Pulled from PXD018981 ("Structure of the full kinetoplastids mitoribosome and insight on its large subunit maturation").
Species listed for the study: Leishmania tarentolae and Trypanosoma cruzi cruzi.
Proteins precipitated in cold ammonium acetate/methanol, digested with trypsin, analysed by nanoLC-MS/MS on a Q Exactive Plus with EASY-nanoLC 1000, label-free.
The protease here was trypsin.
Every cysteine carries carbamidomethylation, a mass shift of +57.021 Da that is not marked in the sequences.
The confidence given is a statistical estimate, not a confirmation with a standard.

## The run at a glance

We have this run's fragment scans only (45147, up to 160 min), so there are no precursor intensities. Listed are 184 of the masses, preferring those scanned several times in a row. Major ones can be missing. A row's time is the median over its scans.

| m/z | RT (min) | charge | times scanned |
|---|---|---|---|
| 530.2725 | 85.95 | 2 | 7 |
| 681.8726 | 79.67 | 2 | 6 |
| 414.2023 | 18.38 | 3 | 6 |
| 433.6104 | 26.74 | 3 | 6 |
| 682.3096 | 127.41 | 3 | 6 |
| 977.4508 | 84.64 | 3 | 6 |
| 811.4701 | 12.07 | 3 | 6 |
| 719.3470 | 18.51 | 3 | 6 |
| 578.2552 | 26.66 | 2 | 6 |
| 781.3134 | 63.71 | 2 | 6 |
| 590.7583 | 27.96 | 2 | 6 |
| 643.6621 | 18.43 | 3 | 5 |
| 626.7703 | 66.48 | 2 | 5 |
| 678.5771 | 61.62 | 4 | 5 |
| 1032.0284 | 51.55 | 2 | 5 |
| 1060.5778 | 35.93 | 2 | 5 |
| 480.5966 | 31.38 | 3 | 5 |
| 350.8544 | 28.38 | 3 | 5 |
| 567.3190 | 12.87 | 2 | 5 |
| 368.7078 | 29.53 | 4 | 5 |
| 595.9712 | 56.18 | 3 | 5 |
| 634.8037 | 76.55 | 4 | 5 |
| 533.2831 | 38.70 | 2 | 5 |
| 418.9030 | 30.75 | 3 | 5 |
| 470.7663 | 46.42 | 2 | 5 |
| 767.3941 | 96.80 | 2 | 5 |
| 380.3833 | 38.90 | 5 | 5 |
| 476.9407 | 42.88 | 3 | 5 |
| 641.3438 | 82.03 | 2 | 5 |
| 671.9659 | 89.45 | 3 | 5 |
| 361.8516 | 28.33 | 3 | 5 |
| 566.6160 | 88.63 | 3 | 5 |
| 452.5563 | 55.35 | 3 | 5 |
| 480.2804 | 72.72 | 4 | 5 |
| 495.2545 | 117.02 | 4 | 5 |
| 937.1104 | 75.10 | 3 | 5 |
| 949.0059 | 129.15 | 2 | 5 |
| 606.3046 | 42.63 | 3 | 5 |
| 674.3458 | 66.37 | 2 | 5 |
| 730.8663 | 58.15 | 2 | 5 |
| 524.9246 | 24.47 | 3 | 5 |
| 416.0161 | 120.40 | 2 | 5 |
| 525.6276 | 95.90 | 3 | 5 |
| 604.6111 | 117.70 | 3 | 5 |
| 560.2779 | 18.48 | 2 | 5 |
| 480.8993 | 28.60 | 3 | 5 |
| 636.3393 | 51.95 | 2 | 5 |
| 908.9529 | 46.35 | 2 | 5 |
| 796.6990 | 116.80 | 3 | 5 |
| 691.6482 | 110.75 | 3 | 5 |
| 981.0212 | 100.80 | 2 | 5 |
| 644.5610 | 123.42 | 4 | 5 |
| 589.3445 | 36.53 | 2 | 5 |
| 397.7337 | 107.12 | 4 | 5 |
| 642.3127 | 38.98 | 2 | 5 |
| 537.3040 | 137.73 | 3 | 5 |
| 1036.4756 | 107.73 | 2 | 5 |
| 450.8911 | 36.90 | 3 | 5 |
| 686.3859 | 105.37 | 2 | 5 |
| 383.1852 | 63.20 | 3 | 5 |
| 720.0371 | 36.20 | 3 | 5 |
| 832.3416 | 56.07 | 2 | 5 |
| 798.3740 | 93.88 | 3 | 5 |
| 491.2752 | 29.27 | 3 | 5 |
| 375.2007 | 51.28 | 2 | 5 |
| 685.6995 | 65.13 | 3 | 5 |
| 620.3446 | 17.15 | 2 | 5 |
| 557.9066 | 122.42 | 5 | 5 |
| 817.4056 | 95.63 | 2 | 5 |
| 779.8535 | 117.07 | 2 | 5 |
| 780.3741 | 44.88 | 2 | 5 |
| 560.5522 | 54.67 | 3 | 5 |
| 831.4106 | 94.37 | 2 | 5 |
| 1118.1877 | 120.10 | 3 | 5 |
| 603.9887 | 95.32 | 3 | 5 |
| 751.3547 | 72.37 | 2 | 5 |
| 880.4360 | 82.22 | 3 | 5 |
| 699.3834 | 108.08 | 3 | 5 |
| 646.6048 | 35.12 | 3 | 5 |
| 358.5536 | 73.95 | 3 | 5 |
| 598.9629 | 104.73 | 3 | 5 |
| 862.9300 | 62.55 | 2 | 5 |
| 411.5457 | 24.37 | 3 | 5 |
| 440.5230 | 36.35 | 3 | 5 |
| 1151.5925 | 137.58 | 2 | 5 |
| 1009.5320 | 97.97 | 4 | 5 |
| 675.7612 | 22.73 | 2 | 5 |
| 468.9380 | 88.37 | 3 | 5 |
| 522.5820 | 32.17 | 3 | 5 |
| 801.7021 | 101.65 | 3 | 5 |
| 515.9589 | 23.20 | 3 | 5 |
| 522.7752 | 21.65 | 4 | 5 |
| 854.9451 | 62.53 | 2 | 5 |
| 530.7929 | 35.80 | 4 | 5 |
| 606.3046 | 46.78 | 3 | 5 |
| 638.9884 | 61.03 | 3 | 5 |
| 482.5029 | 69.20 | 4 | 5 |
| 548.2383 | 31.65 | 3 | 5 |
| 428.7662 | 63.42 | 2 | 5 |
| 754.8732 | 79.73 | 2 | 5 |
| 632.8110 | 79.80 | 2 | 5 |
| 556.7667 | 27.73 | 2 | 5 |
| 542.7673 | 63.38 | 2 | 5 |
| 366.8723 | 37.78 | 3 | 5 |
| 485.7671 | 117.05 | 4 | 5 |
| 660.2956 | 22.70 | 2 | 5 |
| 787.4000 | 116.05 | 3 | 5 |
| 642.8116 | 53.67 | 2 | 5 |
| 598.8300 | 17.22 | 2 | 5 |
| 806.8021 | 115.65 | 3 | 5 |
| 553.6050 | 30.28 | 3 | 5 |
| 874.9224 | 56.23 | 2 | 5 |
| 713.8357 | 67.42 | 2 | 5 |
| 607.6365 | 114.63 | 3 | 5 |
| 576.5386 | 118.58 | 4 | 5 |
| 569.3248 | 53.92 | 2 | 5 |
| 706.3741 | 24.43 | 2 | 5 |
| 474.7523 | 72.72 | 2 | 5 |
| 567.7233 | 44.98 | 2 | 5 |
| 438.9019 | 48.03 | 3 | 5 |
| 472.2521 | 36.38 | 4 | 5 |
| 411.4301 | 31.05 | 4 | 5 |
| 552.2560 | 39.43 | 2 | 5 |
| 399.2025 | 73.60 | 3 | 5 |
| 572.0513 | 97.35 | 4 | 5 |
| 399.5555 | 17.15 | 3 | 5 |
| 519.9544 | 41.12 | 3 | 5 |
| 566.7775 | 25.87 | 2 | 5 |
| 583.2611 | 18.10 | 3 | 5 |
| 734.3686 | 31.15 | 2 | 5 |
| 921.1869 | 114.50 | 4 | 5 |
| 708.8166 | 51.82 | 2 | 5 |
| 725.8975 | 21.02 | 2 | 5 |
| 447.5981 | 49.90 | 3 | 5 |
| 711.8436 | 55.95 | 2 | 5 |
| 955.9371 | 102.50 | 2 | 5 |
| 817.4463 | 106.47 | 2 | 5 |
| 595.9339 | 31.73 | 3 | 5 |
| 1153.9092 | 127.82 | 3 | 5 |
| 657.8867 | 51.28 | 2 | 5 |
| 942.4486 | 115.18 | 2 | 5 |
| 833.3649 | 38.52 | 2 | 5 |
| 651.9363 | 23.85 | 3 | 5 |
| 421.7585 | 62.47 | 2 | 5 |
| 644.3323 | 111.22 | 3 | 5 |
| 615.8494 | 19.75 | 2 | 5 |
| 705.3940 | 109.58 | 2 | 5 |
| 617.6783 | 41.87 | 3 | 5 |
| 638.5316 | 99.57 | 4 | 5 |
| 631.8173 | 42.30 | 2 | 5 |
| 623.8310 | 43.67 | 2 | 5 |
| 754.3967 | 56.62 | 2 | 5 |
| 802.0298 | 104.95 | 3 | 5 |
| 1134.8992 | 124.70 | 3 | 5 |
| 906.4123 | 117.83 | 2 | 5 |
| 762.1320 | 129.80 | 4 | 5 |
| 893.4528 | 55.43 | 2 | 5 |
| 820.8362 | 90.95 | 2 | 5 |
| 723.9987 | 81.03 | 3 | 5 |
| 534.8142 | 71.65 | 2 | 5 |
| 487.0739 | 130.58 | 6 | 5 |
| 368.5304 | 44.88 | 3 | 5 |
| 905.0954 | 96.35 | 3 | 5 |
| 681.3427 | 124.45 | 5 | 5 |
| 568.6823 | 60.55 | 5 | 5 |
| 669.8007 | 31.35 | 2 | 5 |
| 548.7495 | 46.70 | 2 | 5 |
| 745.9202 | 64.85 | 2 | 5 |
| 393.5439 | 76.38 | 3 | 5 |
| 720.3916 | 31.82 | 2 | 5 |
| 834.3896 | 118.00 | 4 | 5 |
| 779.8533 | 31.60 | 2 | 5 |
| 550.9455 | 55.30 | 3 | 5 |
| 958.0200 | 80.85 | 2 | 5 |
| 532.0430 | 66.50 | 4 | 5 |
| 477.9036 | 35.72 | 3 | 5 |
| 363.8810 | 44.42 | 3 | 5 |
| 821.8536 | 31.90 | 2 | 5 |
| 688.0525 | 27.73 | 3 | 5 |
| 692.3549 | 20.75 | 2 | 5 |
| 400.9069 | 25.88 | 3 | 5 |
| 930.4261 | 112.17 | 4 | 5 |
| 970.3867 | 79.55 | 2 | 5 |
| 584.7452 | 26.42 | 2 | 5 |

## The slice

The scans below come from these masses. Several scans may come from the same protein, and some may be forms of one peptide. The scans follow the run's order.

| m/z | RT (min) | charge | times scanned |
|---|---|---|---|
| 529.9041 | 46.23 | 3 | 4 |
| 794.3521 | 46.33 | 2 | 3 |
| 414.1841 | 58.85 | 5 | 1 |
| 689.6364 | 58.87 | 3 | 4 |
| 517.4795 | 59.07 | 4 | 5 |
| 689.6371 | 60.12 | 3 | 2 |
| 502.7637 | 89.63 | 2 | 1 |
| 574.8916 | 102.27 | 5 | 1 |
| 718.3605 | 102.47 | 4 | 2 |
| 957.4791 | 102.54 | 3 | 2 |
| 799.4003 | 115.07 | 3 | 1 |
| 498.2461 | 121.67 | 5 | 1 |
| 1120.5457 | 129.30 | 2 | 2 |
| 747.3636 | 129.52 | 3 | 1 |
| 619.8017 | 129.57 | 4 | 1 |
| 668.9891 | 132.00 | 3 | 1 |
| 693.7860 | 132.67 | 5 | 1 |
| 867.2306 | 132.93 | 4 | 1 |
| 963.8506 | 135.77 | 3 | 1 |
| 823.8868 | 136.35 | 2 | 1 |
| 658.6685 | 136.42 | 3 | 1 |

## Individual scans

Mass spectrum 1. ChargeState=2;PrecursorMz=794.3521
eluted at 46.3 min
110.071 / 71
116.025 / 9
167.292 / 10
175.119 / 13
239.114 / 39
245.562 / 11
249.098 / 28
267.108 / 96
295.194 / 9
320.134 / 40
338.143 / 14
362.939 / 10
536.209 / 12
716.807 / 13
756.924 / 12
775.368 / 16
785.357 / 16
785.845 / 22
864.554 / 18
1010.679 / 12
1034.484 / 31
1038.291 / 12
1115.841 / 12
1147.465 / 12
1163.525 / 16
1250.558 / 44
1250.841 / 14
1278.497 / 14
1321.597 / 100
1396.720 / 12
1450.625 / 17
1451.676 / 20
Assignments:
| m/z | ion |
|---|---|
| 175.119 | y1 +R |
| 775.368 | y6 |
| 1034.484 | y9 +SAT |
| 1163.525 | y10 +E |
| 1250.558 | y11 +S |
| 1321.597 | y12 +A |
| 1450.625 | y13 +E |
| 267.108 | b2 +HE |
| 338.143 | b3 +A |
| 716.807 | y13-18(2+) |
| 249.098 | b2-18 |
| 320.134 | b3-18 |
| 536.209 | b5-18 |
| 239.114 | a2 |
| 785.357 | p-18(2+) |
| 785.845 | p-17(2+) |
| 110.071 | immonium H |
Candidates:
#1 HEASESATHFMGQR - near certain, 99%
Protein: Large ribosomal subunit protein mL46 N-terminal domain-containing protein (ECC02_010026, A0A7J6XSA4, Trypanosoma cruzi)

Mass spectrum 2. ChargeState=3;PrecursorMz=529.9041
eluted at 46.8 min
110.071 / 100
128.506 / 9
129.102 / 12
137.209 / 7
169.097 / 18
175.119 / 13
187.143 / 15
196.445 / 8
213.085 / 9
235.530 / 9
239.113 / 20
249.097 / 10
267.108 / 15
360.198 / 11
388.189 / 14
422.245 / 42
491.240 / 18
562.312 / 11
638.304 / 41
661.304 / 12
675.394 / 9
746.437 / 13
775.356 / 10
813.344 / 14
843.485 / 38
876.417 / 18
Same neutral mass as scan 1, at another charge. Shared peaks include that scan's b2, y1 and y6.
Assignments:
| m/z | ion |
|---|---|
| 175.119 | y1 +R |
| 360.198 | y3 +GQ |
| 491.240 | y4 +M |
| 638.304 | y5 +F |
| 775.356 | y6 +H |
| 388.189 | y6(2+) |
| 876.417 | y7 +T |
| 661.304 | y12(2+) |
| 267.108 | b2 +HE |
| 813.344 | b8 |
| 249.097 | b2-18 |
| 239.113 | a2 |
| 110.071 | immonium H |
Candidates:
#1 HEASESATHFMGQR - near certain, 99%
Protein: Large ribosomal subunit protein mL46 N-terminal domain-containing protein (ECC02_010026, A0A7J6XSA4, Trypanosoma cruzi)

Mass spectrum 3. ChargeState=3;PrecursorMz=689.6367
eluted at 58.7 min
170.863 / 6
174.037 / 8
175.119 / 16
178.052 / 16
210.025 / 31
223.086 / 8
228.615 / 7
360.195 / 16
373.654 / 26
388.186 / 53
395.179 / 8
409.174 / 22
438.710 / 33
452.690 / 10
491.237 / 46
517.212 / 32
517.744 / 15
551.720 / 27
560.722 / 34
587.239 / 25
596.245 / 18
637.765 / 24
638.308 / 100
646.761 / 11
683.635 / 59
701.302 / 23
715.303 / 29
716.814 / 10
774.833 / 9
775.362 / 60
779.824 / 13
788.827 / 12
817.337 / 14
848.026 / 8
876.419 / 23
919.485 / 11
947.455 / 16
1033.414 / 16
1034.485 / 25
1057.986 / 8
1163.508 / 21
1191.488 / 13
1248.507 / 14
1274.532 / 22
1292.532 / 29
Relative to scan 2, the neutral mass is about 479.20 Da heavier. The peaks in common include scan 2's y1, y3, y4, y5, y6, y6(2+) and y7. Shifted by that mass: scan 2's b8 to 1292.532 (b11 here).
Assignments:
| m/z | ion |
|---|---|
| 175.119 | y1 +R |
| 360.195 | y3 +GQ |
| 491.237 | y4 +M |
| 638.308 | y5 +F |
| 775.362 | y6 +H |
| 388.186 | y6(2+) |
| 876.419 | y7 +T |
| 438.710 | y7(2+) |
| 947.455 | y8 +A |
| 1034.485 | y9 +S |
| 517.744 | y9(2+) |
| 1163.508 | y10 +E |
| 373.654 | b5(2+) |
| 817.337 | b6 +A |
| 409.174 | b6(2+) |
| 452.690 | b7(2+) +S |
| 1033.414 | b8 +E |
| 517.212 | b8(2+) |
| 560.722 | b9(2+) +S |
| 1191.488 | b10 +A |
| 596.245 | b10(2+) |
| 1292.532 | b11 +T |
| 646.761 | b11(2+) |
| 715.303 | b12(2+) +H |
| 788.827 | b13(2+) +F |
| 716.814 | y13-18(2+) |
| 551.720 | b9-18(2+) |
| 587.239 | b10-18(2+) |
| 1274.532 | b11-18 |
| 637.765 | b11-18(2+) |
| 779.824 | b13-18(2+) |
| 683.635 | p-18(3+) |
Candidates:
#1 YCRHEASESATHFMGQR - near certain, 99%
Protein: Large ribosomal subunit protein mL46 N-terminal domain-containing protein (ECC02_010026, A0A7J6XSA4, Trypanosoma cruzi)

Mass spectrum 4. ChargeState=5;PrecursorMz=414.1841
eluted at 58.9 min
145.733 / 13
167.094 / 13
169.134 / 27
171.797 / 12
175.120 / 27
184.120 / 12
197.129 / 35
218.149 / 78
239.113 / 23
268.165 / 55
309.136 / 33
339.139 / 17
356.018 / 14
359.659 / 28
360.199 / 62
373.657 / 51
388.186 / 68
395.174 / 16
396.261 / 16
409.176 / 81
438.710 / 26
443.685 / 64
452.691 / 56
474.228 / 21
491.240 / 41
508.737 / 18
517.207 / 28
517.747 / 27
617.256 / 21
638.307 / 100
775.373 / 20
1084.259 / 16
The same neutral mass as scan 3, in a different charge state and at about the same time. The peaks in common include scan 3's y1, y3, y4, y5, y6, y6(2+), y7(2+) and y9(2+).
Assignments:
| m/z | ion |
|---|---|
| 175.120 | y1 +R |
| 360.199 | y3 +GQ |
| 491.240 | y4 +M |
| 638.307 | y5 +F |
| 775.373 | y6 +H |
| 388.186 | y6(2+) |
| 438.710 | y7(2+) +T |
| 474.228 | y8(2+) +A |
| 517.747 | y9(2+) +S |
| 617.256 | b4 |
| 309.136 | b4(2+) |
| 373.657 | b5(2+) +E |
| 409.176 | b6(2+) +A |
| 452.691 | b7(2+) +S |
| 517.207 | b8(2+) +E |
| 508.737 | y9-18(2+) |
| 443.685 | b7-18(2+) |
| 239.113 | TH internal |
Candidates:
#1 YCRHEASESATHFMGQR - near certain, 99%
Protein: Large ribosomal subunit protein mL46 N-terminal domain-containing protein (ECC02_010026, A0A7J6XSA4, Trypanosoma cruzi)

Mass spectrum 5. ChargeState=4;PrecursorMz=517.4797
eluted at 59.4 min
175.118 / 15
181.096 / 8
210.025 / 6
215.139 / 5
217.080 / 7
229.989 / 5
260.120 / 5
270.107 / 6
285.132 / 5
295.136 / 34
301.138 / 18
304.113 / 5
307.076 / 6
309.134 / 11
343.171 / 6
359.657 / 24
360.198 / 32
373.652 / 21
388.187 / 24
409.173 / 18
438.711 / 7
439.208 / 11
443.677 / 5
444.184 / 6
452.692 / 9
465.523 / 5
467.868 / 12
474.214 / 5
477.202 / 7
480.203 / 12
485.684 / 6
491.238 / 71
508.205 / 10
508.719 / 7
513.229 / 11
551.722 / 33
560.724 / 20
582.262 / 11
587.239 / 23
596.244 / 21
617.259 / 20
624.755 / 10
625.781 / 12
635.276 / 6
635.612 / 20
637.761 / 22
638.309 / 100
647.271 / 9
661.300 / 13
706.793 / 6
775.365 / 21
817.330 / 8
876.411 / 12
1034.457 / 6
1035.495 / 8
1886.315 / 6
The same neutral mass as scan 3, at another charge. Recurring here: scan 3's y1, y3, y4, y5, y6, y6(2+), y7 and y7(2+).
Assignments:
| m/z | ion |
|---|---|
| 175.118 | y1 +R |
| 360.198 | y3 +GQ |
| 491.238 | y4 +M |
| 638.309 | y5 +F |
| 775.365 | y6 +H |
| 388.187 | y6(2+) |
| 876.411 | y7 +T |
| 438.711 | y7(2+) |
| 582.262 | y10(2+) +ESA |
| 625.781 | y11(2+) +S |
| 661.300 | y12(2+) +A |
| 635.276 | y16(3+) |
| 480.203 | b3 +YCR |
| 617.259 | b4 +H |
| 309.134 | b4(2+) |
| 373.652 | b5(2+) +E |
| 817.330 | b6 +A |
| 409.173 | b6(2+) |
| 452.692 | b7(2+) +S |
| 560.724 | b9(2+) +ES |
| 596.244 | b10(2+) +A |
| 477.202 | b12(3+) +TH |
| 343.171 | y3-17 |
| 474.214 | y4-17 |
| 443.677 | b7-18(2+) |
| 508.205 | b8-18(2+) |
| 551.722 | b9-18(2+) |
| 587.239 | b10-18(2+) |
| 637.761 | b11-18(2+) |
| 706.793 | b12-17(2+) |
| 217.080 | SE internal |
| 285.132 | HF internal |
| 304.113 | SES internal |
Candidates:
#1 YCRHEASESATHFMGQR - near certain, 99%
Protein: Large ribosomal subunit protein mL46 N-terminal domain-containing protein (ECC02_010026, A0A7J6XSA4, Trypanosoma cruzi)

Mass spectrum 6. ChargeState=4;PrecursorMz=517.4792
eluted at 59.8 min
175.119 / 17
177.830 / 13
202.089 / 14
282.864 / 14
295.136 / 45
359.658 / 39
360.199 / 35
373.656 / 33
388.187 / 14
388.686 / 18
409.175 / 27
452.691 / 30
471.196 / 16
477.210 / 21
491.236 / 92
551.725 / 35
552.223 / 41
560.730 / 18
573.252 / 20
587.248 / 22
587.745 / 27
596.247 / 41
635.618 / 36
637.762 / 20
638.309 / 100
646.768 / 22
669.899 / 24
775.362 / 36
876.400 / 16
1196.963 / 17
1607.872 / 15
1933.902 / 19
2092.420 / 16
Same neutral mass as scan 3, in a different charge state. Shared peaks include that scan's b10(2+), b11(2+), y1, y3, y4, y5, y6 and y6(2+).
Assignments:
| m/z | ion |
|---|---|
| 175.119 | y1 +R |
| 360.199 | y3 +GQ |
| 491.236 | y4 +M |
| 638.309 | y5 +F |
| 775.362 | y6 +H |
| 388.187 | y6(2+) |
| 373.656 | b5(2+) |
| 409.175 | b6(2+) +A |
| 452.691 | b7(2+) +S |
| 560.730 | b9(2+) +ES |
| 596.247 | b10(2+) +A |
| 646.768 | b11(2+) +T |
| 551.725 | b9-18(2+) |
| 587.248 | b10-18(2+) |
| 637.762 | b11-18(2+) |
| 552.223 | b9-18(2+) iso1 |
| 587.745 | b10-18(2+) iso1 |
Candidates:
#1 YCRHEASESATHFMGQR - near certain, 99%
Protein: Large ribosomal subunit protein mL46 N-terminal domain-containing protein (ECC02_010026, A0A7J6XSA4, Trypanosoma cruzi)

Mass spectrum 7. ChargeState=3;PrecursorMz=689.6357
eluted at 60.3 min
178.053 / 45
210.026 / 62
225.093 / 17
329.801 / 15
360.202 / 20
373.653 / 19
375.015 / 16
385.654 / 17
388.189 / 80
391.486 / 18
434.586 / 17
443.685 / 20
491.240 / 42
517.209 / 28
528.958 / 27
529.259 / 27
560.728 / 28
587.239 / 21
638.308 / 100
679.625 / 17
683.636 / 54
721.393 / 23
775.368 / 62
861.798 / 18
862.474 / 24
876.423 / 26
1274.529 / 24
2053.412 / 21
The same neutral mass as scan 4, in a different charge state. The peaks in common include that scan's b5(2+), b8(2+), y3, y4, y5, y6 and y6(2+).
Assignments:
| m/z | ion |
|---|---|
| 360.202 | y3 +GQR |
| 491.240 | y4 +M |
| 638.308 | y5 +F |
| 775.368 | y6 +H |
| 388.189 | y6(2+) |
| 876.423 | y7 +T |
| 373.653 | b5(2+) |
| 517.209 | b8(2+) +ASE |
| 560.728 | b9(2+) +S |
| 443.685 | b7-18(2+) |
| 587.239 | b10-18(2+) |
| 1274.529 | b11-18 |
| 683.636 | p-18(3+) |
Candidates:
#1 YCRHEASESATHFMGQR - near certain, 99%
Protein: Large ribosomal subunit protein mL46 N-terminal domain-containing protein (ECC02_010026, A0A7J6XSA4, Trypanosoma cruzi)

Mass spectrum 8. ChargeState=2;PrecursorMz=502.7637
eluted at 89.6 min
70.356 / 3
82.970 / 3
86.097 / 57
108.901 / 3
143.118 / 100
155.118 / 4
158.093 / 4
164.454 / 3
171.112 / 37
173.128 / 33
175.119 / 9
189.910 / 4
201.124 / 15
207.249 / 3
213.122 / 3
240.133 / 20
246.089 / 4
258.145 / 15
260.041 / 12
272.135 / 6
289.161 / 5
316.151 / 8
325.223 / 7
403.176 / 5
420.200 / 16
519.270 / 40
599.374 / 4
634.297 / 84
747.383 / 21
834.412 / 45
Assignments:
| m/z | ion |
|---|---|
| 175.119 | y1 +R |
| 289.161 | y2 +N |
| 420.200 | y3 +M |
| 519.270 | y4 +V |
| 634.297 | y5 +D |
| 747.383 | y6 +I |
| 834.412 | y7 +S |
| 171.112 | b2 +GL |
| 258.145 | b3 +S |
| 158.093 | y1-17 |
| 272.135 | y2-17 |
| 403.176 | y3-17 |
| 240.133 | b3-18 |
| 143.118 | a2 |
| 173.128 | LS-28 internal |
| 201.124 | LS internal |
| 246.089 | MN internal |
| 316.151 | SID internal |
| 86.097 | immonium L/I |
Candidates:
#1 GLSIDVMNR - near certain, 99%
Protein: Large ribosomal subunit protein mL46 N-terminal domain-containing protein (ECC02_010026, A0A7J6XSA4, Trypanosoma cruzi)

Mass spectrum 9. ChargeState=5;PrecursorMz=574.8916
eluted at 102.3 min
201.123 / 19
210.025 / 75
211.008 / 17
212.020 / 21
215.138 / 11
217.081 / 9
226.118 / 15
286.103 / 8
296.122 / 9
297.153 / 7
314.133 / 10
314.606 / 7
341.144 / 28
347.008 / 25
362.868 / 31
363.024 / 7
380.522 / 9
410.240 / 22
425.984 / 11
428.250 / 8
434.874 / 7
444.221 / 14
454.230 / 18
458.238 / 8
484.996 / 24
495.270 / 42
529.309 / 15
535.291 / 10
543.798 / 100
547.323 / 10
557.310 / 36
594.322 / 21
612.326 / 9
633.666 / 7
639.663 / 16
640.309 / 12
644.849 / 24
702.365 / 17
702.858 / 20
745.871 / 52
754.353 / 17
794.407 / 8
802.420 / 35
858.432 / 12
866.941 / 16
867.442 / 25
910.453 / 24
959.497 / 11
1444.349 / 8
Assignments:
| m/z | ion |
|---|---|
| 495.270 | y8(2+) |
| 543.798 | y9(2+) +P |
| 362.868 | y9(3+) |
| 594.322 | y10(2+) +T |
| 644.849 | y11(2+) +T |
| 702.365 | y12(2+) +D |
| 745.871 | y13(2+) +S |
| 802.420 | y14(2+) +L |
| 535.291 | y14(3+) |
| 866.941 | y15(2+) +E |
| 910.453 | y16(2+) +S |
| 639.663 | y17(3+) +P |
| 858.432 | y22(3+) |
| 201.123 | b2 +VT |
| 217.081 | SE internal |
| 226.118 | PQ internal |
| 296.122 | PSE-18 internal |
| 314.133 | PSE internal |
| 341.144 | PQD internal |
| 454.230 | PQDL internal |
| 640.309 | PQDLW internal |
| 754.353 | PQDLWN internal |
| 867.442 | y15(2+) iso1 |
Candidates:
#1 VTPQDLWNPSELSDTTPPSRHSIHR - near certain, 99%
Protein: Large ribosomal subunit protein mL46 N-terminal domain-containing protein (ECC02_010026, A0A7J6XSA4, Trypanosoma cruzi)

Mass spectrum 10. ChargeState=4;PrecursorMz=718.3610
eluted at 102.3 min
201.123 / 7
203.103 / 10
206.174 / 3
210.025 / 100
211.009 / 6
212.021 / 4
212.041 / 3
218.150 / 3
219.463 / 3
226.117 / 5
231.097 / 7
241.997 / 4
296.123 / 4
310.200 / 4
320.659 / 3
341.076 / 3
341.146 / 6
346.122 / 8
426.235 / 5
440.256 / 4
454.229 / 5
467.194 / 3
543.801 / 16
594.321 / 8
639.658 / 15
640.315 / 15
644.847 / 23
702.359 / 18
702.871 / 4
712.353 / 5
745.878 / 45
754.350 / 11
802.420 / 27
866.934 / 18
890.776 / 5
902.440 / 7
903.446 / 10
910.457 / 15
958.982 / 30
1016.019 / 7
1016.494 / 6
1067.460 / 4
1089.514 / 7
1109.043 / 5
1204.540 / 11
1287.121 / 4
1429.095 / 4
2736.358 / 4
Same neutral mass as scan 9, at another charge and at about the same time. The peaks in common include scan 9's y10(2+), y11(2+), y12(2+), y13(2+), y14(2+), y15(2+), y16(2+) and y17(3+).
Assignments:
| m/z | ion |
|---|---|
| 543.801 | y9(2+) |
| 594.321 | y10(2+) +T |
| 644.847 | y11(2+) +T |
| 702.359 | y12(2+) +D |
| 745.878 | y13(2+) +S |
| 802.420 | y14(2+) +L |
| 866.934 | y15(2+) +E |
| 910.457 | y16(2+) +S |
| 958.982 | y17(2+) +P |
| 639.658 | y17(3+) |
| 1109.043 | y19(2+) +WN |
| 1287.121 | y22(2+) +QDL |
| 890.776 | y23(3+) +P |
| 201.123 | b2 +VT |
| 426.235 | b4 +PQ |
| 203.103 | TT internal |
| 226.117 | PQ internal |
| 341.146 | PQD internal |
| 454.229 | PQDL internal |
| 754.350 | PQDLWN internal |
Candidates:
#1 VTPQDLWNPSELSDTTPPSRHSIHR - near certain, 99%
Protein: Large ribosomal subunit protein mL46 N-terminal domain-containing protein (ECC02_010026, A0A7J6XSA4, Trypanosoma cruzi)

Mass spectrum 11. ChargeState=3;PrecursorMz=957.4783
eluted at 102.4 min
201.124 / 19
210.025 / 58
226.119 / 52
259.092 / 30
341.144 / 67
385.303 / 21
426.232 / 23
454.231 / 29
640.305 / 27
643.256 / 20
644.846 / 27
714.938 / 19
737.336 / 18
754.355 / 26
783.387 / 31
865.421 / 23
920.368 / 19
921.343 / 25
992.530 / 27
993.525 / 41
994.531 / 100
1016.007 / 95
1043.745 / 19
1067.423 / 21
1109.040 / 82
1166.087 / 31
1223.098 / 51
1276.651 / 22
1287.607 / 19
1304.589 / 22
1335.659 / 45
The same neutral mass as scan 10, in a different charge state and at about the same time. The peaks in common include scan 10's b2, b4, y11(2+) and y19(2+).
Assignments:
| m/z | ion |
|---|---|
| 644.846 | y11(2+) |
| 1016.007 | y18(2+) |
| 1109.040 | y19(2+) +W |
| 1223.098 | y21(2+) +DL |
| 1335.659 | y23(2+) +PQ |
| 201.124 | b2 +VT |
| 426.232 | b4 +PQ |
| 341.144 | PQD internal |
| 454.231 | PQDL internal |
| 640.305 | PQDLW internal |
| 754.355 | PQDLWN internal |
Candidates:
#1 VTPQDLWNPSELSDTTPPSRHSIHR - toss-up, 60%
Protein: Large ribosomal subunit protein mL46 N-terminal domain-containing protein (ECC02_010026, A0A7J6XSA4, Trypanosoma cruzi), if the peptide is right

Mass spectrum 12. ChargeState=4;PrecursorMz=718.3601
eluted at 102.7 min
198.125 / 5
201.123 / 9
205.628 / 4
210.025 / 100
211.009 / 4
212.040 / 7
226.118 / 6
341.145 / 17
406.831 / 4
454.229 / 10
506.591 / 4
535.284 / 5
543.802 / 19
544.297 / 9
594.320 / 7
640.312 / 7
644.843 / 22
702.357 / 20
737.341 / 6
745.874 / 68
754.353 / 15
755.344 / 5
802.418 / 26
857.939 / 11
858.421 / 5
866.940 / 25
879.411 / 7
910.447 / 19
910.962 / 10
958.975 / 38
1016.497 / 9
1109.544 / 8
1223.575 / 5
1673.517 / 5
Same precursor as scan 10 and at about the same time. The peaks in common include that scan's y10(2+), y11(2+), y12(2+), y13(2+), y14(2+), y15(2+), y16(2+) and y17(2+).
Assignments:
| m/z | ion |
|---|---|
| 543.802 | y9(2+) |
| 594.320 | y10(2+) +T |
| 644.843 | y11(2+) +T |
| 702.357 | y12(2+) +D |
| 745.874 | y13(2+) +S |
| 802.418 | y14(2+) +L |
| 535.284 | y14(3+) |
| 866.940 | y15(2+) +E |
| 910.447 | y16(2+) +S |
| 958.975 | y17(2+) +P |
| 858.421 | y22(3+) |
| 201.123 | b2 +VT |
| 1223.575 | b22(2+) |
| 857.939 | y15-18(2+) |
| 198.125 | PQ-28 internal |
| 226.118 | PQ internal |
| 341.145 | PQD internal |
| 454.229 | PQDL internal |
| 754.353 | PQDLWN internal |
Candidates:
#1 VTPQDLWNPSELSDTTPPSRHSIHR - near certain, 99%
Protein: Large ribosomal subunit protein mL46 N-terminal domain-containing protein (ECC02_010026, A0A7J6XSA4, Trypanosoma cruzi)

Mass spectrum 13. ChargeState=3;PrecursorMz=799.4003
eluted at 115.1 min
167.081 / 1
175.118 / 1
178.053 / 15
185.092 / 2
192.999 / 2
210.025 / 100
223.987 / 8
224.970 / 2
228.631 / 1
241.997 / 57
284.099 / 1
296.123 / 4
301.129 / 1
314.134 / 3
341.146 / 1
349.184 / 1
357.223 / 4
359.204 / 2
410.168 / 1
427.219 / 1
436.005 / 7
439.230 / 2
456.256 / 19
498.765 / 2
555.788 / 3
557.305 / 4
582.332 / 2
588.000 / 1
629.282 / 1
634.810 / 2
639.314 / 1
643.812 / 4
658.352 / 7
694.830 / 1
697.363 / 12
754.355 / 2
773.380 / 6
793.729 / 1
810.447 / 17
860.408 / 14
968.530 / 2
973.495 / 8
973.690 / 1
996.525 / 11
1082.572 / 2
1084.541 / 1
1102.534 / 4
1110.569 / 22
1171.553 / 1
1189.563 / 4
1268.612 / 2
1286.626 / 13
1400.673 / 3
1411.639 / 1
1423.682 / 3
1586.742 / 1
Assignments:
| m/z | ion |
|---|---|
| 175.118 | y1 +R |
| 359.204 | y3 +PS |
| 456.256 | y4 +P |
| 228.631 | y4(2+) |
| 557.305 | y5 +T |
| 658.352 | y6 +T |
| 773.380 | y7 +D |
| 860.408 | y8 +S |
| 973.495 | y9 +L |
| 1102.534 | y10 +E |
| 1189.563 | y11 +S |
| 1286.626 | y12 +P |
| 643.812 | y12(2+) |
| 1400.673 | y13 +N |
| 1586.742 | y14 +W |
| 357.223 | b3 +RVT |
| 582.332 | b5 +PQ |
| 697.363 | b6 +D |
| 349.184 | b6(2+) |
| 810.447 | b7 +L |
| 996.525 | b8 +W |
| 498.765 | b8(2+) |
| 1110.569 | b9 +N |
| 555.788 | b9(2+) |
| 1423.682 | b12 +PSE |
| 439.230 | y4-17 |
| 1171.553 | y11-18 |
| 1268.612 | y12-18 |
| 634.810 | y12-18(2+) |
| 639.314 | b11-17(2+) |
| 968.530 | a8 |
| 1082.572 | a9 |
| 793.729 | p-17(3+) |
| 167.081 | PS-18 internal |
| 185.092 | PS internal |
| 296.123 | PSE-18 internal |
| 301.129 | WN internal |
| 314.134 | PSE internal |
| 341.146 | PQD internal |
| 427.219 | PSEL internal |
| 629.282 | PSELSD internal |
| 754.355 | PQDLWN internal |
Candidates:
#1 RVTPQDLWNPSELSDTTPPSR - near certain, 99%
Protein: Large ribosomal subunit protein mL46 N-terminal domain-containing protein (ECC02_010026, A0A7J6XSA4, Trypanosoma cruzi)

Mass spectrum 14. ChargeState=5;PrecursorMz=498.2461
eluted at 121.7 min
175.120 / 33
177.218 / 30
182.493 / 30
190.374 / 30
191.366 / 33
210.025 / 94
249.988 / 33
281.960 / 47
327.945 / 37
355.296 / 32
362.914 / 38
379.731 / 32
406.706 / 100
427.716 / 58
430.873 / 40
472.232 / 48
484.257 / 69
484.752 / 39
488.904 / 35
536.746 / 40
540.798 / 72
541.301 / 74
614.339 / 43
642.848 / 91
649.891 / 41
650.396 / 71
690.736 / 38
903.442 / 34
Assignments:
| m/z | ion |
|---|---|
| 175.120 | y1 +R |
| 427.716 | y6(2+) |
| 484.257 | y7(2+) +L |
| 540.798 | y8(2+) +L |
| 614.339 | y9(2+) +F |
| 642.848 | y10(2+) +G |
| 406.706 | b7(2+) |
| 472.232 | b8(2+) +M |
| 536.746 | b9(2+) +E |
| 541.301 | y8(2+) iso1 |
Candidates:
#1 HTPHPLEMEMGFLLEREHQR - very likely, 90%
Protein: Large ribosomal subunit protein mL46 N-terminal domain-containing protein (ECC02_010026, A0A7J6XSA4, Trypanosoma cruzi)

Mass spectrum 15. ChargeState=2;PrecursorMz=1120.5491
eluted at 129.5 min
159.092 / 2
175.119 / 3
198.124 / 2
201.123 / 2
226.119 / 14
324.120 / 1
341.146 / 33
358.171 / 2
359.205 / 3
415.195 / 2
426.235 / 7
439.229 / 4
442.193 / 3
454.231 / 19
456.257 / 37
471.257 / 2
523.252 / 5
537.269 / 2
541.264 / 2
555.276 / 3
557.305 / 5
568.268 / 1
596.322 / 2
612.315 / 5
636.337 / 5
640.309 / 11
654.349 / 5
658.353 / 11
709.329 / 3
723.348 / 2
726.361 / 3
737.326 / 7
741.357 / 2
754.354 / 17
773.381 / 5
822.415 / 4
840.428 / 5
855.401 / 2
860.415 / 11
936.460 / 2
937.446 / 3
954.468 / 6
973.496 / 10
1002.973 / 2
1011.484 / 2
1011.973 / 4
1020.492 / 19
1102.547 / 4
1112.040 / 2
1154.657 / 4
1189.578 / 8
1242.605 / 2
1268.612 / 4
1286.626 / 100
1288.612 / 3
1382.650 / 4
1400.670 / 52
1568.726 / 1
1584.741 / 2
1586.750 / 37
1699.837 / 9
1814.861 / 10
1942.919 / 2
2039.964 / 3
Against scan 13, the neutral mass is about 156.10 Da lighter. Shared peaks include that scan's y7, y8, y9, y10, y11, y12, y13 and y14. Moved by the same mass: scan 13's b3 to 201.123 (b2 here), b5 to 426.235 (b4 here), b6 to 541.264 (b5 here), b7 to 654.349 (b6 here), b8 to 840.428 (b7 here).
Assignments:
| m/z | ion |
|---|---|
| 175.119 | y1 +R |
| 359.205 | y3 +PS |
| 456.257 | y4 +P |
| 557.305 | y5 +T |
| 658.353 | y6 +T |
| 773.381 | y7 +D |
| 860.415 | y8 +S |
| 973.496 | y9 +L |
| 1102.547 | y10 +E |
| 1189.578 | y11 +S |
| 1286.626 | y12 +P |
| 1400.670 | y13 +N |
| 1586.750 | y14 +W |
| 1699.837 | y15 +L |
| 1814.861 | y16 +D |
| 1942.919 | y17 +Q |
| 2039.964 | y18 +P |
| 1020.492 | y18(2+) |
| 201.123 | b2 +VT |
| 426.235 | b4 +PQ |
| 541.264 | b5 +D |
| 654.349 | b6 +L |
| 840.428 | b7 +W |
| 954.468 | b8 +N |
| 439.229 | y4-17 |
| 1268.612 | y12-18 |
| 1382.650 | y13-18 |
| 1568.726 | y14-18 |
| 1011.484 | y18-18(2+) |
| 1011.973 | y18-17(2+) |
| 523.252 | b5-18 |
| 636.337 | b6-18 |
| 822.415 | b7-18 |
| 936.460 | b8-18 |
| 937.446 | b8-17 |
| 1112.040 | p-17(2+) |
| 198.124 | PQ-28 internal |
| 226.119 | PQ internal |
| 341.146 | PQD internal |
| 442.193 | TPQD internal |
| 454.231 | PQDL internal |
| 640.309 | PQDLW internal |
| 754.354 | PQDLWN internal |
| 159.092 | immonium W |
Candidates:
#1 VTPQDLWNPSELSDTTPPSR - near certain, 99%
Protein: Large ribosomal subunit protein mL46 N-terminal domain-containing protein (ECC02_010026, A0A7J6XSA4, Trypanosoma cruzi)

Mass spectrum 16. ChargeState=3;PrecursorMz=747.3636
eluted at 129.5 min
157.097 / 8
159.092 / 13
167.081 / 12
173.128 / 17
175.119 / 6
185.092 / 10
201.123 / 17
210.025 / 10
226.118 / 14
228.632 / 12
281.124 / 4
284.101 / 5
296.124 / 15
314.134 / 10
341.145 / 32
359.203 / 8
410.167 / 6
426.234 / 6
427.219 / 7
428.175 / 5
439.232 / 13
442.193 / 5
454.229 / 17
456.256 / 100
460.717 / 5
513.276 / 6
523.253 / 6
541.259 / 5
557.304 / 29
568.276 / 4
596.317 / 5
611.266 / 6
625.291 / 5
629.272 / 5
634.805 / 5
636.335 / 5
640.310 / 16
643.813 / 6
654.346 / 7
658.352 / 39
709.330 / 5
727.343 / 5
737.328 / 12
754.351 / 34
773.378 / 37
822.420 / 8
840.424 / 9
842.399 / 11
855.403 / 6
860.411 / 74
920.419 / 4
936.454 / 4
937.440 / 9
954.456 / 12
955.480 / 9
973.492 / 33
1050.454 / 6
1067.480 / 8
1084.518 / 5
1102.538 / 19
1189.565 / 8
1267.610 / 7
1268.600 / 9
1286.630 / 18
Same neutral mass as scan 15, at another charge and at about the same time. The peaks in common include scan 15's y5, y6, y7, y8, y9, y10, y11 and y12.
Assignments:
| m/z | ion |
|---|---|
| 175.119 | y1 +R |
| 359.203 | y3 +PS |
| 456.256 | y4 +P |
| 228.632 | y4(2+) |
| 557.304 | y5 +T |
| 658.352 | y6 +T |
| 773.378 | y7 +D |
| 860.411 | y8 +S |
| 973.492 | y9 +L |
| 1102.538 | y10 +E |
| 1189.565 | y11 +S |
| 1286.630 | y12 +P |
| 643.813 | y12(2+) |
| 201.123 | b2 +VT |
| 426.234 | b4 +PQ |
| 541.259 | b5 +D |
| 654.346 | b6 +L |
| 840.424 | b7 +W |
| 439.232 | y4-17 |
| 842.399 | y8-18 |
| 955.480 | y9-18 |
| 1084.518 | y10-18 |
| 1268.600 | y12-18 |
| 634.805 | y12-18(2+) |
| 523.253 | b5-18 |
| 636.335 | b6-18 |
| 822.420 | b7-18 |
| 936.454 | b8-18 |
| 937.440 | b8-17 |
| 173.128 | a2 |
| 157.097 | PS-28 internal |
| 167.081 | PS-18 internal |
| 185.092 | PS internal |
| 226.118 | PQ internal |
| 296.124 | PSE-18 internal |
| 314.134 | PSE internal |
| 341.145 | PQD internal |
| 427.219 | PSEL internal |
| 428.175 | NPSE internal |
| 442.193 | TPQD internal |
| 454.229 | PQDL internal |
| 640.310 | PQDLW internal |
| 754.351 | PQDLWN internal |
| 159.092 | immonium W |
Candidates:
#1 VTPQDLWNPSELSDTTPPSR - near certain, 99%
Protein: Large ribosomal subunit protein mL46 N-terminal domain-containing protein (ECC02_010026, A0A7J6XSA4, Trypanosoma cruzi)

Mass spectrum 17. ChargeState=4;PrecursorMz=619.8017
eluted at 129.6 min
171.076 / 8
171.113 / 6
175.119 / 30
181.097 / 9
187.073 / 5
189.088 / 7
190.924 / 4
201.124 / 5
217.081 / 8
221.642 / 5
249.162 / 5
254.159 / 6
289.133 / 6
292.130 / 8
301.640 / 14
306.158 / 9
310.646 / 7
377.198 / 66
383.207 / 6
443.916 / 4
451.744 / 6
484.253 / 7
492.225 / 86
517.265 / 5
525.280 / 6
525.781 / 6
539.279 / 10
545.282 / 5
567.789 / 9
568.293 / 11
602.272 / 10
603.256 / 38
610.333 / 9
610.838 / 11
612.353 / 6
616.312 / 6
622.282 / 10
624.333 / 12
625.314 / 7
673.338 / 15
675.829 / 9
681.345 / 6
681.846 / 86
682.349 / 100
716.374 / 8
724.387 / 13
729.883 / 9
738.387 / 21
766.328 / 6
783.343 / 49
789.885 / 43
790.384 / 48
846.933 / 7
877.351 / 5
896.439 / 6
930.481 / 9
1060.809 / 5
Assignments:
| m/z | ion |
|---|---|
| 175.119 | y1 +R |
| 306.158 | y2 +M |
| 377.198 | y3 +A |
| 492.225 | y4 +D |
| 310.646 | y5(2+) +Q |
| 783.343 | y6 +Y |
| 896.439 | y7 +L |
| 217.081 | b2 +TD |
| 675.829 | b12(2+) |
| 789.885 | b14(2+) +LD |
| 289.133 | y2-17 |
| 602.272 | y5-18 |
| 603.256 | y5-17 |
| 301.640 | y5-18(2+) |
| 766.328 | y6-17 |
| 189.088 | a2 |
| 171.113 | GL internal |
| 187.073 | DA internal |
| 254.159 | PR internal |
| 292.130 | YQ internal |
| 383.207 | PRE internal |
| 484.253 | PRET internal |
| 612.353 | PRETK internal |
| 790.384 | b14(2+) iso1 |
Candidates:
#1 TDPRETKGNFFGLDLYQDAMR at M+2 - very likely, 90%
Protein: Large ribosomal subunit protein mL46 N-terminal domain-containing protein (ECC02_010026, A0A7J6XSA4, Trypanosoma cruzi)

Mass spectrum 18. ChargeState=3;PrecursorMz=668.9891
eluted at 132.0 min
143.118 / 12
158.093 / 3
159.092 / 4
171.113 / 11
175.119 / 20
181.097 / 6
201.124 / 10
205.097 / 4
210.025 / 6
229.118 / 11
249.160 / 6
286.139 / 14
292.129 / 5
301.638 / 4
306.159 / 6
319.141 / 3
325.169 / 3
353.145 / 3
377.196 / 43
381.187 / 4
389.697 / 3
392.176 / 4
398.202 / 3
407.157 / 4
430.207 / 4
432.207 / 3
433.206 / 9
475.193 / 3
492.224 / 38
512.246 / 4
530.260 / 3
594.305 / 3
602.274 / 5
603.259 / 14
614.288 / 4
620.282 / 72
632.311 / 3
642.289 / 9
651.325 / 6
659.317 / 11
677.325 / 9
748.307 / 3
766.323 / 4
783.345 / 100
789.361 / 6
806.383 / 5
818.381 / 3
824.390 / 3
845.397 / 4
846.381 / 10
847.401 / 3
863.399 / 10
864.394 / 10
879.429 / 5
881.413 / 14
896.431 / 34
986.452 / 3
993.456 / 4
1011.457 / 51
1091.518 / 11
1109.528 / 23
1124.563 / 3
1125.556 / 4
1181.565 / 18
Assignments:
| m/z | ion |
|---|---|
| 175.119 | y1 +R |
| 306.159 | y2 +M |
| 377.196 | y3 +A |
| 492.224 | y4 +D |
| 620.282 | y5 +Q |
| 783.345 | y6 +Y |
| 392.176 | y6(2+) |
| 896.431 | y7 +L |
| 1011.457 | y8 +D |
| 1181.565 | y10 +GL |
| 530.260 | b5 |
| 677.325 | b6 +F |
| 824.390 | b7 +F |
| 881.413 | b8 +G |
| 1109.528 | b10 +LD |
| 158.093 | y1-17 |
| 475.193 | y4-17 |
| 602.274 | y5-18 |
| 603.259 | y5-17 |
| 301.638 | y5-18(2+) |
| 766.323 | y6-17 |
| 398.202 | b4-18 |
| 512.246 | b5-18 |
| 659.317 | b6-18 |
| 806.383 | b7-18 |
| 863.399 | b8-18 |
| 864.394 | b8-17 |
| 432.207 | b8-18(2+) |
| 1091.518 | b10-18 |
| 143.118 | GL-28 internal |
| 171.113 | GL internal |
| 201.124 | LD-28 internal |
| 205.097 | FG internal |
| 229.118 | LD internal |
| 286.139 | GLD internal |
| 292.129 | YQ internal |
| 319.141 | GNF internal |
| 407.157 | YQD internal |
| 433.206 | FGLD internal |
Candidates:
#1 ETKGNFFGLDLYQDAMR - near certain, 99%
Protein: Large ribosomal subunit protein mL46 N-terminal domain-containing protein (ECC02_010026, A0A7J6XSA4, Trypanosoma cruzi)

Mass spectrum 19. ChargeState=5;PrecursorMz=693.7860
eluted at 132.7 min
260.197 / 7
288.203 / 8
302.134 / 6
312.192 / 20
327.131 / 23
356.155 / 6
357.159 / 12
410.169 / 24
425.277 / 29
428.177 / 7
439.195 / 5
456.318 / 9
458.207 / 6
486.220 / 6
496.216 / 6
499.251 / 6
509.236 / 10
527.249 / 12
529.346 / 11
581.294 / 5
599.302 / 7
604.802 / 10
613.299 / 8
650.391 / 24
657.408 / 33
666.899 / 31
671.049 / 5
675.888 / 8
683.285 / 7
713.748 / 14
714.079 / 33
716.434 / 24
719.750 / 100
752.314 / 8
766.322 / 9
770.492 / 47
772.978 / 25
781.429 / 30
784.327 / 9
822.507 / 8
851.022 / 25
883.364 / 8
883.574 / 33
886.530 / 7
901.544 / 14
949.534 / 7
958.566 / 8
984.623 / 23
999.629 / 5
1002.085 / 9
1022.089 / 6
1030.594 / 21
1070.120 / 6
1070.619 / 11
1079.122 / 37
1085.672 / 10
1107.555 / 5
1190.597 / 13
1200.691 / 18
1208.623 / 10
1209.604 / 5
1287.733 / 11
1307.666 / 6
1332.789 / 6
Assignments:
| m/z | ion |
|---|---|
| 260.197 | y2 +LK |
| 456.318 | y4 +PV |
| 886.530 | y7 +HRH |
| 999.629 | y8 +L |
| 1332.789 | y11 +GYL |
| 666.899 | y11(2+) |
| 716.434 | y12(2+) +V |
| 772.978 | y13(2+) +L |
| 822.507 | y14(2+) +V |
| 851.022 | y15(2+) +G |
| 901.544 | y16(2+) +T |
| 958.566 | y17(2+) +N |
| 1002.085 | y18(2+) +S |
| 1030.594 | y19(2+) +G |
| 1079.122 | y20(2+) +P |
| 719.750 | y20(3+) |
| 312.192 | b3 +TPI |
| 425.277 | b4 +I |
| 650.391 | b6 +PQ |
| 781.429 | b7 +M |
| 1107.555 | b11 |
| 1307.666 | b13 +TV |
| 1022.089 | y19-17(2+) |
| 1070.120 | y20-18(2+) |
| 1070.619 | y20-17(2+) |
| 1190.597 | b12-18 |
| 327.131 | PGGD internal |
| 356.155 | PGSN internal |
| 357.159 | PQM internal |
| 428.177 | PGGDT internal |
| 527.249 | PGGDTV internal |
Candidates:
#1 TPIIPQMPGGDTVPGSNTGVLVGYLLHRHPVLK at M+1 - near certain, 99%
Protein: Large ribosomal subunit protein mL46 N-terminal domain-containing protein (ECC02_010026, A0A7J6XSA4, Trypanosoma cruzi)

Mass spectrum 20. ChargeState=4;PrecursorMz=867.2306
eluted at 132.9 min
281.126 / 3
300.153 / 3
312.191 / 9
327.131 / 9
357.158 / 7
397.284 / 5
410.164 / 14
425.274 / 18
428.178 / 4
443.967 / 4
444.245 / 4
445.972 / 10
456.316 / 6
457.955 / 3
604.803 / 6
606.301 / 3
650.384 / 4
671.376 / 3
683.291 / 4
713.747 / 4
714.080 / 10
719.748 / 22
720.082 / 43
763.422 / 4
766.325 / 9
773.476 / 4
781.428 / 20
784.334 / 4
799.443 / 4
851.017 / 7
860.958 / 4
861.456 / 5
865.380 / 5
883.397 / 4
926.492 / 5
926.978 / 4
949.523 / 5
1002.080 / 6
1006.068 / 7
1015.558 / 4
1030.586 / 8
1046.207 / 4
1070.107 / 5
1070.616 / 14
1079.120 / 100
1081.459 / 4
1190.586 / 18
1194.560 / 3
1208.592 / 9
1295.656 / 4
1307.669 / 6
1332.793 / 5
Assignments:
| m/z | ion |
|---|---|
| 456.316 | y4 |
| 1332.793 | y11 |
| 851.017 | y15(2+) |
| 1002.080 | y18(2+) +SNT |
| 1030.586 | y19(2+) +G |
| 1079.120 | y20(2+) +P |
| 719.748 | y20(3+) |
| 312.191 | b3 +TPI |
| 425.274 | b4 +I |
| 650.384 | b6 +PQ |
| 781.428 | b7 +M |
| 1208.592 | b12 |
| 1307.669 | b13 +V |
| 1070.107 | y20-18(2+) |
| 1070.616 | y20-17(2+) |
| 763.422 | b7-18 |
| 861.456 | b8-17 |
| 1190.586 | b12-18 |
| 327.131 | PGGD internal |
| 357.158 | PQM internal |
| 428.178 | PGGDT internal |
| 720.082 | y20(3+) iso1 |
Candidates:
#1 TPIIPQMPGGDTVPGSNTGVLVGYLLHRHPVLK at M+2 - very likely, 90%
Protein: Large ribosomal subunit protein mL46 N-terminal domain-containing protein (ECC02_010026, A0A7J6XSA4, Trypanosoma cruzi)

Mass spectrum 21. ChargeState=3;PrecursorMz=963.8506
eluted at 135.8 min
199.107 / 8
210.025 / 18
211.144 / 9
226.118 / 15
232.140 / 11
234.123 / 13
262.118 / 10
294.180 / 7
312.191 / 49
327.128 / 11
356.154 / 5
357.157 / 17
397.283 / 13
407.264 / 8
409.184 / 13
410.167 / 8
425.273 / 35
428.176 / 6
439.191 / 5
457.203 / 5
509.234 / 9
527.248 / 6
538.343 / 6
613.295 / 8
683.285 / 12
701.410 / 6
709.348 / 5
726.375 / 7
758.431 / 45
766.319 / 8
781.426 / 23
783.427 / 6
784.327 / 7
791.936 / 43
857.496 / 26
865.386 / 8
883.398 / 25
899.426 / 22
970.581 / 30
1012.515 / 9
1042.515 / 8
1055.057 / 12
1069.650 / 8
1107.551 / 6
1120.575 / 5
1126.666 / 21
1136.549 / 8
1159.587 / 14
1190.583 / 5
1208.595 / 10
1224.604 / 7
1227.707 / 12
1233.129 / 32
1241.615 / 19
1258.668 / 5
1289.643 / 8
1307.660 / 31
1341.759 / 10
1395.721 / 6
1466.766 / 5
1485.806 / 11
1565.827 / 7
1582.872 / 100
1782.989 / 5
Assignments:
| m/z | ion |
|---|---|
| 538.343 | y4 |
| 701.410 | y5 +Y |
| 758.431 | y6 +G |
| 857.496 | y7 +V |
| 970.581 | y8 +L |
| 1069.650 | y9 +V |
| 1126.666 | y10 +G |
| 1227.707 | y11 +T |
| 1341.759 | y12 +N |
| 1485.806 | y14 +GS |
| 1582.872 | y15 +P |
| 791.936 | y15(2+) |
| 1782.989 | y17 +TV |
| 1055.057 | y21(2+) |
| 1120.575 | y22(2+) +M |
| 1233.129 | y24(2+) +PQ |
| 199.107 | b2 +TP |
| 312.191 | b3 +I |
| 425.273 | b4 +I |
| 781.426 | b7 +PQM |
| 1107.551 | b11 |
| 1208.595 | b12 +T |
| 1307.660 | b13 +V |
| 1565.827 | y15-17 |
| 783.427 | y15-17(2+) |
| 1224.604 | y24-17(2+) |
| 294.180 | b3-18 |
| 407.264 | b4-18 |
| 1190.583 | b12-18 |
| 1289.643 | b13-18 |
| 397.283 | a4 |
| 211.144 | PI internal |
| 226.118 | PQ internal |
| 327.128 | PGGD internal |
| 356.154 | PGSN internal |
| 357.157 | PQM internal |
| 428.176 | PGGDT internal |
| 457.203 | PGSNT internal |
| 527.248 | PGGDTV internal |
Candidates:
#1 TPIIPQMPGGDTVPGSNTGVLVGYLLHR - near certain, 99%
Protein: Large ribosomal subunit protein mL46 N-terminal domain-containing protein (ECC02_010026, A0A7J6XSA4, Trypanosoma cruzi)

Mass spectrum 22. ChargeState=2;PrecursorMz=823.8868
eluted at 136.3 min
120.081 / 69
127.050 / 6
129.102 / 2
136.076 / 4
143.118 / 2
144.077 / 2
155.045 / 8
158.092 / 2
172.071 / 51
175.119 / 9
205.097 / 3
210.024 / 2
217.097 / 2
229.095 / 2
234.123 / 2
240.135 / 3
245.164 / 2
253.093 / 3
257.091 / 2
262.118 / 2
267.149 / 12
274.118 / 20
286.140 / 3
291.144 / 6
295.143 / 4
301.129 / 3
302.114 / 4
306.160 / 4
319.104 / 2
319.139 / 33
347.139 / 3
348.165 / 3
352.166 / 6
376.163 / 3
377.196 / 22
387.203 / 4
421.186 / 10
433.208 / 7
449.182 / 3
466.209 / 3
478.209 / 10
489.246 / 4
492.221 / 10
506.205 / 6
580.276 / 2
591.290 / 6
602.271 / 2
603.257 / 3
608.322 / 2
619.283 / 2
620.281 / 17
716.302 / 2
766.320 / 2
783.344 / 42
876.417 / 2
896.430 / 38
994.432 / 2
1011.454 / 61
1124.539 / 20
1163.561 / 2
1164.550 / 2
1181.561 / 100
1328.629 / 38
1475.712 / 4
Compared with scan 18, the neutral mass is about 358.19 Da lighter. The peaks in common include that scan's y2, y3, y4, y5, y6, y7, y8 and y10. Moved by the same mass: scan 18's b5 to 172.071 (b2 here), b6 to 319.139 (b3 here), b7 to 466.209 (b4 here).
Assignments:
| m/z | ion |
|---|---|
| 175.119 | y1 +R |
| 306.160 | y2 +M |
| 377.196 | y3 +A |
| 492.221 | y4 +D |
| 620.281 | y5 +Q |
| 783.344 | y6 +Y |
| 896.430 | y7 +L |
| 1011.454 | y8 +D |
| 1124.539 | y9 +L |
| 1181.561 | y10 +G |
| 591.290 | y10(2+) |
| 1328.629 | y11 +F |
| 172.071 | b2 +GN |
| 319.139 | b3 +F |
| 466.209 | b4 +F |
| 158.092 | y1-17 |
| 602.271 | y5-18 |
| 603.257 | y5-17 |
| 766.320 | y6-17 |
| 994.432 | y8-17 |
| 155.045 | b2-17 |
| 301.129 | b3-18 |
| 302.114 | b3-17 |
| 449.182 | b4-17 |
| 506.205 | b5-17 |
| 619.283 | b6-17 |
| 144.077 | a2 |
| 291.144 | a3 |
| 205.097 | FG internal |
| 234.123 | NF-28 internal |
| 262.118 | NF internal |
| 267.149 | FF-28 internal |
| 286.140 | GLD internal |
| 295.143 | FF internal |
| 352.166 | FFG internal |
| 433.208 | FGLD internal |
| 120.081 | immonium F |
| 136.076 | immonium Y |
Candidates:
#1 GNFFGLDLYQDAMR - near certain, 99%
Protein: Large ribosomal subunit protein mL46 N-terminal domain-containing protein (ECC02_010026, A0A7J6XSA4, Trypanosoma cruzi)

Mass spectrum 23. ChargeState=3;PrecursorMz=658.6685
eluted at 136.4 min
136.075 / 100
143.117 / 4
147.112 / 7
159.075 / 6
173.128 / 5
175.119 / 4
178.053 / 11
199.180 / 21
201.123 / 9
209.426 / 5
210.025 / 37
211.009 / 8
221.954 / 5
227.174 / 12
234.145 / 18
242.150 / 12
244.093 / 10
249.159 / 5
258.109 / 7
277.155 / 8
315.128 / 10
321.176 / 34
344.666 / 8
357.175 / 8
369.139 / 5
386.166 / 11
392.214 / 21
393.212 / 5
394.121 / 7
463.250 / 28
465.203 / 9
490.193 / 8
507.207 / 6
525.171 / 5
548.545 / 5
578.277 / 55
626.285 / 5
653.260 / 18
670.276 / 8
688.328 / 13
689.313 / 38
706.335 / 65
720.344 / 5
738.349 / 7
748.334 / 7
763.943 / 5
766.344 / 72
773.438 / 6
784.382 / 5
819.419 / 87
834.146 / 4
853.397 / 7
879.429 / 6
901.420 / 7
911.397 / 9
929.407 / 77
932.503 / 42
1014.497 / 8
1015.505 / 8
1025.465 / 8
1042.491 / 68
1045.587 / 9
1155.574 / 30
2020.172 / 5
Assignments:
| m/z | ion |
|---|---|
| 147.112 | y1 +K |
| 234.145 | y2 +S |
| 321.176 | y3 +S |
| 392.214 | y4 +A |
| 463.250 | y5 +A |
| 578.277 | y6 +D |
| 706.335 | y7 +Q |
| 819.419 | y8 +I |
| 932.503 | y9 +I |
| 1045.587 | y10 +L |
| 490.193 | b4 |
| 653.260 | b5 +Y |
| 766.344 | b6 +L |
| 929.407 | b7 +Y |
| 465.203 | b7(2+) |
| 1042.491 | b8 +L |
| 1155.574 | b9 +I |
| 688.328 | y7-18 |
| 689.313 | y7-17 |
| 344.666 | y7-18(2+) |
| 748.334 | b6-18 |
| 911.397 | b7-18 |
| 1025.465 | b8-17 |
| 738.349 | a6 |
| 1014.497 | a8 |
| 159.075 | AS internal |
| 199.180 | LI-28 internal |
| 227.174 | LI internal |
| 242.150 | IQ internal |
| 244.093 | QD internal |
| 249.159 | YL-28 internal |
| 258.109 | DAA internal |
| 277.155 | YL internal |
| 315.128 | QDA internal |
| 357.175 | IQD internal |
| 386.166 | QDAA internal |
| 394.121 | DDY internal |
| 507.207 | DDYL internal |
| 136.075 | immonium Y |
| 1015.505 | a8 iso1 |
Candidates:
#1 KMDDYLYLIIQDAASSK - near certain, 99%
Protein: Large ribosomal subunit protein mL46 N-terminal domain-containing protein (ECC02_010026, A0A7J6XSA4, Trypanosoma cruzi)

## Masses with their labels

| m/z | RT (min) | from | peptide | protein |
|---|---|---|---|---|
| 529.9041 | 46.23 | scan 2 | HEASESATHFMGQR | Large ribosomal subunit protein mL46 N-terminal domain-containing protein (A0A7J6XSA4) |
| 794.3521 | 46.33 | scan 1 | HEASESATHFMGQR | Large ribosomal subunit protein mL46 N-terminal domain-containing protein (A0A7J6XSA4) |
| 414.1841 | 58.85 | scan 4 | YCRHEASESATHFMGQR | Large ribosomal subunit protein mL46 N-terminal domain-containing protein (A0A7J6XSA4) |
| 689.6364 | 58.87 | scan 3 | YCRHEASESATHFMGQR | Large ribosomal subunit protein mL46 N-terminal domain-containing protein (A0A7J6XSA4) |
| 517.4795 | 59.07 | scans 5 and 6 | YCRHEASESATHFMGQR | Large ribosomal subunit protein mL46 N-terminal domain-containing protein (A0A7J6XSA4) |
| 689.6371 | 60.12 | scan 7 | YCRHEASESATHFMGQR | Large ribosomal subunit protein mL46 N-terminal domain-containing protein (A0A7J6XSA4) |
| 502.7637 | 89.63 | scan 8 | GLSIDVMNR | Large ribosomal subunit protein mL46 N-terminal domain-containing protein (A0A7J6XSA4) |
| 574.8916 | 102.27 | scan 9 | VTPQDLWNPSELSDTTPPSRHSIHR | Large ribosomal subunit protein mL46 N-terminal domain-containing protein (A0A7J6XSA4) |
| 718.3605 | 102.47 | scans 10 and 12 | VTPQDLWNPSELSDTTPPSRHSIHR | Large ribosomal subunit protein mL46 N-terminal domain-containing protein (A0A7J6XSA4) |
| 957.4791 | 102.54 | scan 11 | VTPQDLWNPSELSDTTPPSRHSIHR (uncertain) | Large ribosomal subunit protein mL46 N-terminal domain-containing protein (A0A7J6XSA4), if the peptide is right |
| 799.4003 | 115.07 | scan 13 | RVTPQDLWNPSELSDTTPPSR | Large ribosomal subunit protein mL46 N-terminal domain-containing protein (A0A7J6XSA4) |
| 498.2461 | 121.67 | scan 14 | HTPHPLEMEMGFLLEREHQR | Large ribosomal subunit protein mL46 N-terminal domain-containing protein (A0A7J6XSA4) |
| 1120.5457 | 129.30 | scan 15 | VTPQDLWNPSELSDTTPPSR | Large ribosomal subunit protein mL46 N-terminal domain-containing protein (A0A7J6XSA4) |
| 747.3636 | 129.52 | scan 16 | VTPQDLWNPSELSDTTPPSR | Large ribosomal subunit protein mL46 N-terminal domain-containing protein (A0A7J6XSA4) |
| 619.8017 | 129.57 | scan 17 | TDPRETKGNFFGLDLYQDAMR at M+2 | Large ribosomal subunit protein mL46 N-terminal domain-containing protein (A0A7J6XSA4) |
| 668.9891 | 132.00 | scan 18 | ETKGNFFGLDLYQDAMR | Large ribosomal subunit protein mL46 N-terminal domain-containing protein (A0A7J6XSA4) |
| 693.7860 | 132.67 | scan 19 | TPIIPQMPGGDTVPGSNTGVLVGYLLHRHPVLK at M+1 | Large ribosomal subunit protein mL46 N-terminal domain-containing protein (A0A7J6XSA4) |
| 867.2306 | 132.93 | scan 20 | TPIIPQMPGGDTVPGSNTGVLVGYLLHRHPVLK at M+2 | Large ribosomal subunit protein mL46 N-terminal domain-containing protein (A0A7J6XSA4) |
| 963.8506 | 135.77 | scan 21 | TPIIPQMPGGDTVPGSNTGVLVGYLLHR | Large ribosomal subunit protein mL46 N-terminal domain-containing protein (A0A7J6XSA4) |
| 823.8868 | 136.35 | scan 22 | GNFFGLDLYQDAMR | Large ribosomal subunit protein mL46 N-terminal domain-containing protein (A0A7J6XSA4) |
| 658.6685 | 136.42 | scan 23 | KMDDYLYLIIQDAASSK | Large ribosomal subunit protein mL46 N-terminal domain-containing protein (A0A7J6XSA4) |

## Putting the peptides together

- Scans 1, 2, 3, 4, 5, 6, 7, 8, 9, 10, 12, 13, 14, 15, 16, 17, 18, 19, 20, 21, 22 and 23: 13 peptides of Large ribosomal subunit protein mL46 N-terminal domain-containing protein (ECC02_010026, A0A7J6XSA4, Trypanosoma cruzi). These scans cover residues 97-196 and 207-249 of its 360 residues. Scan 11 may belong here too.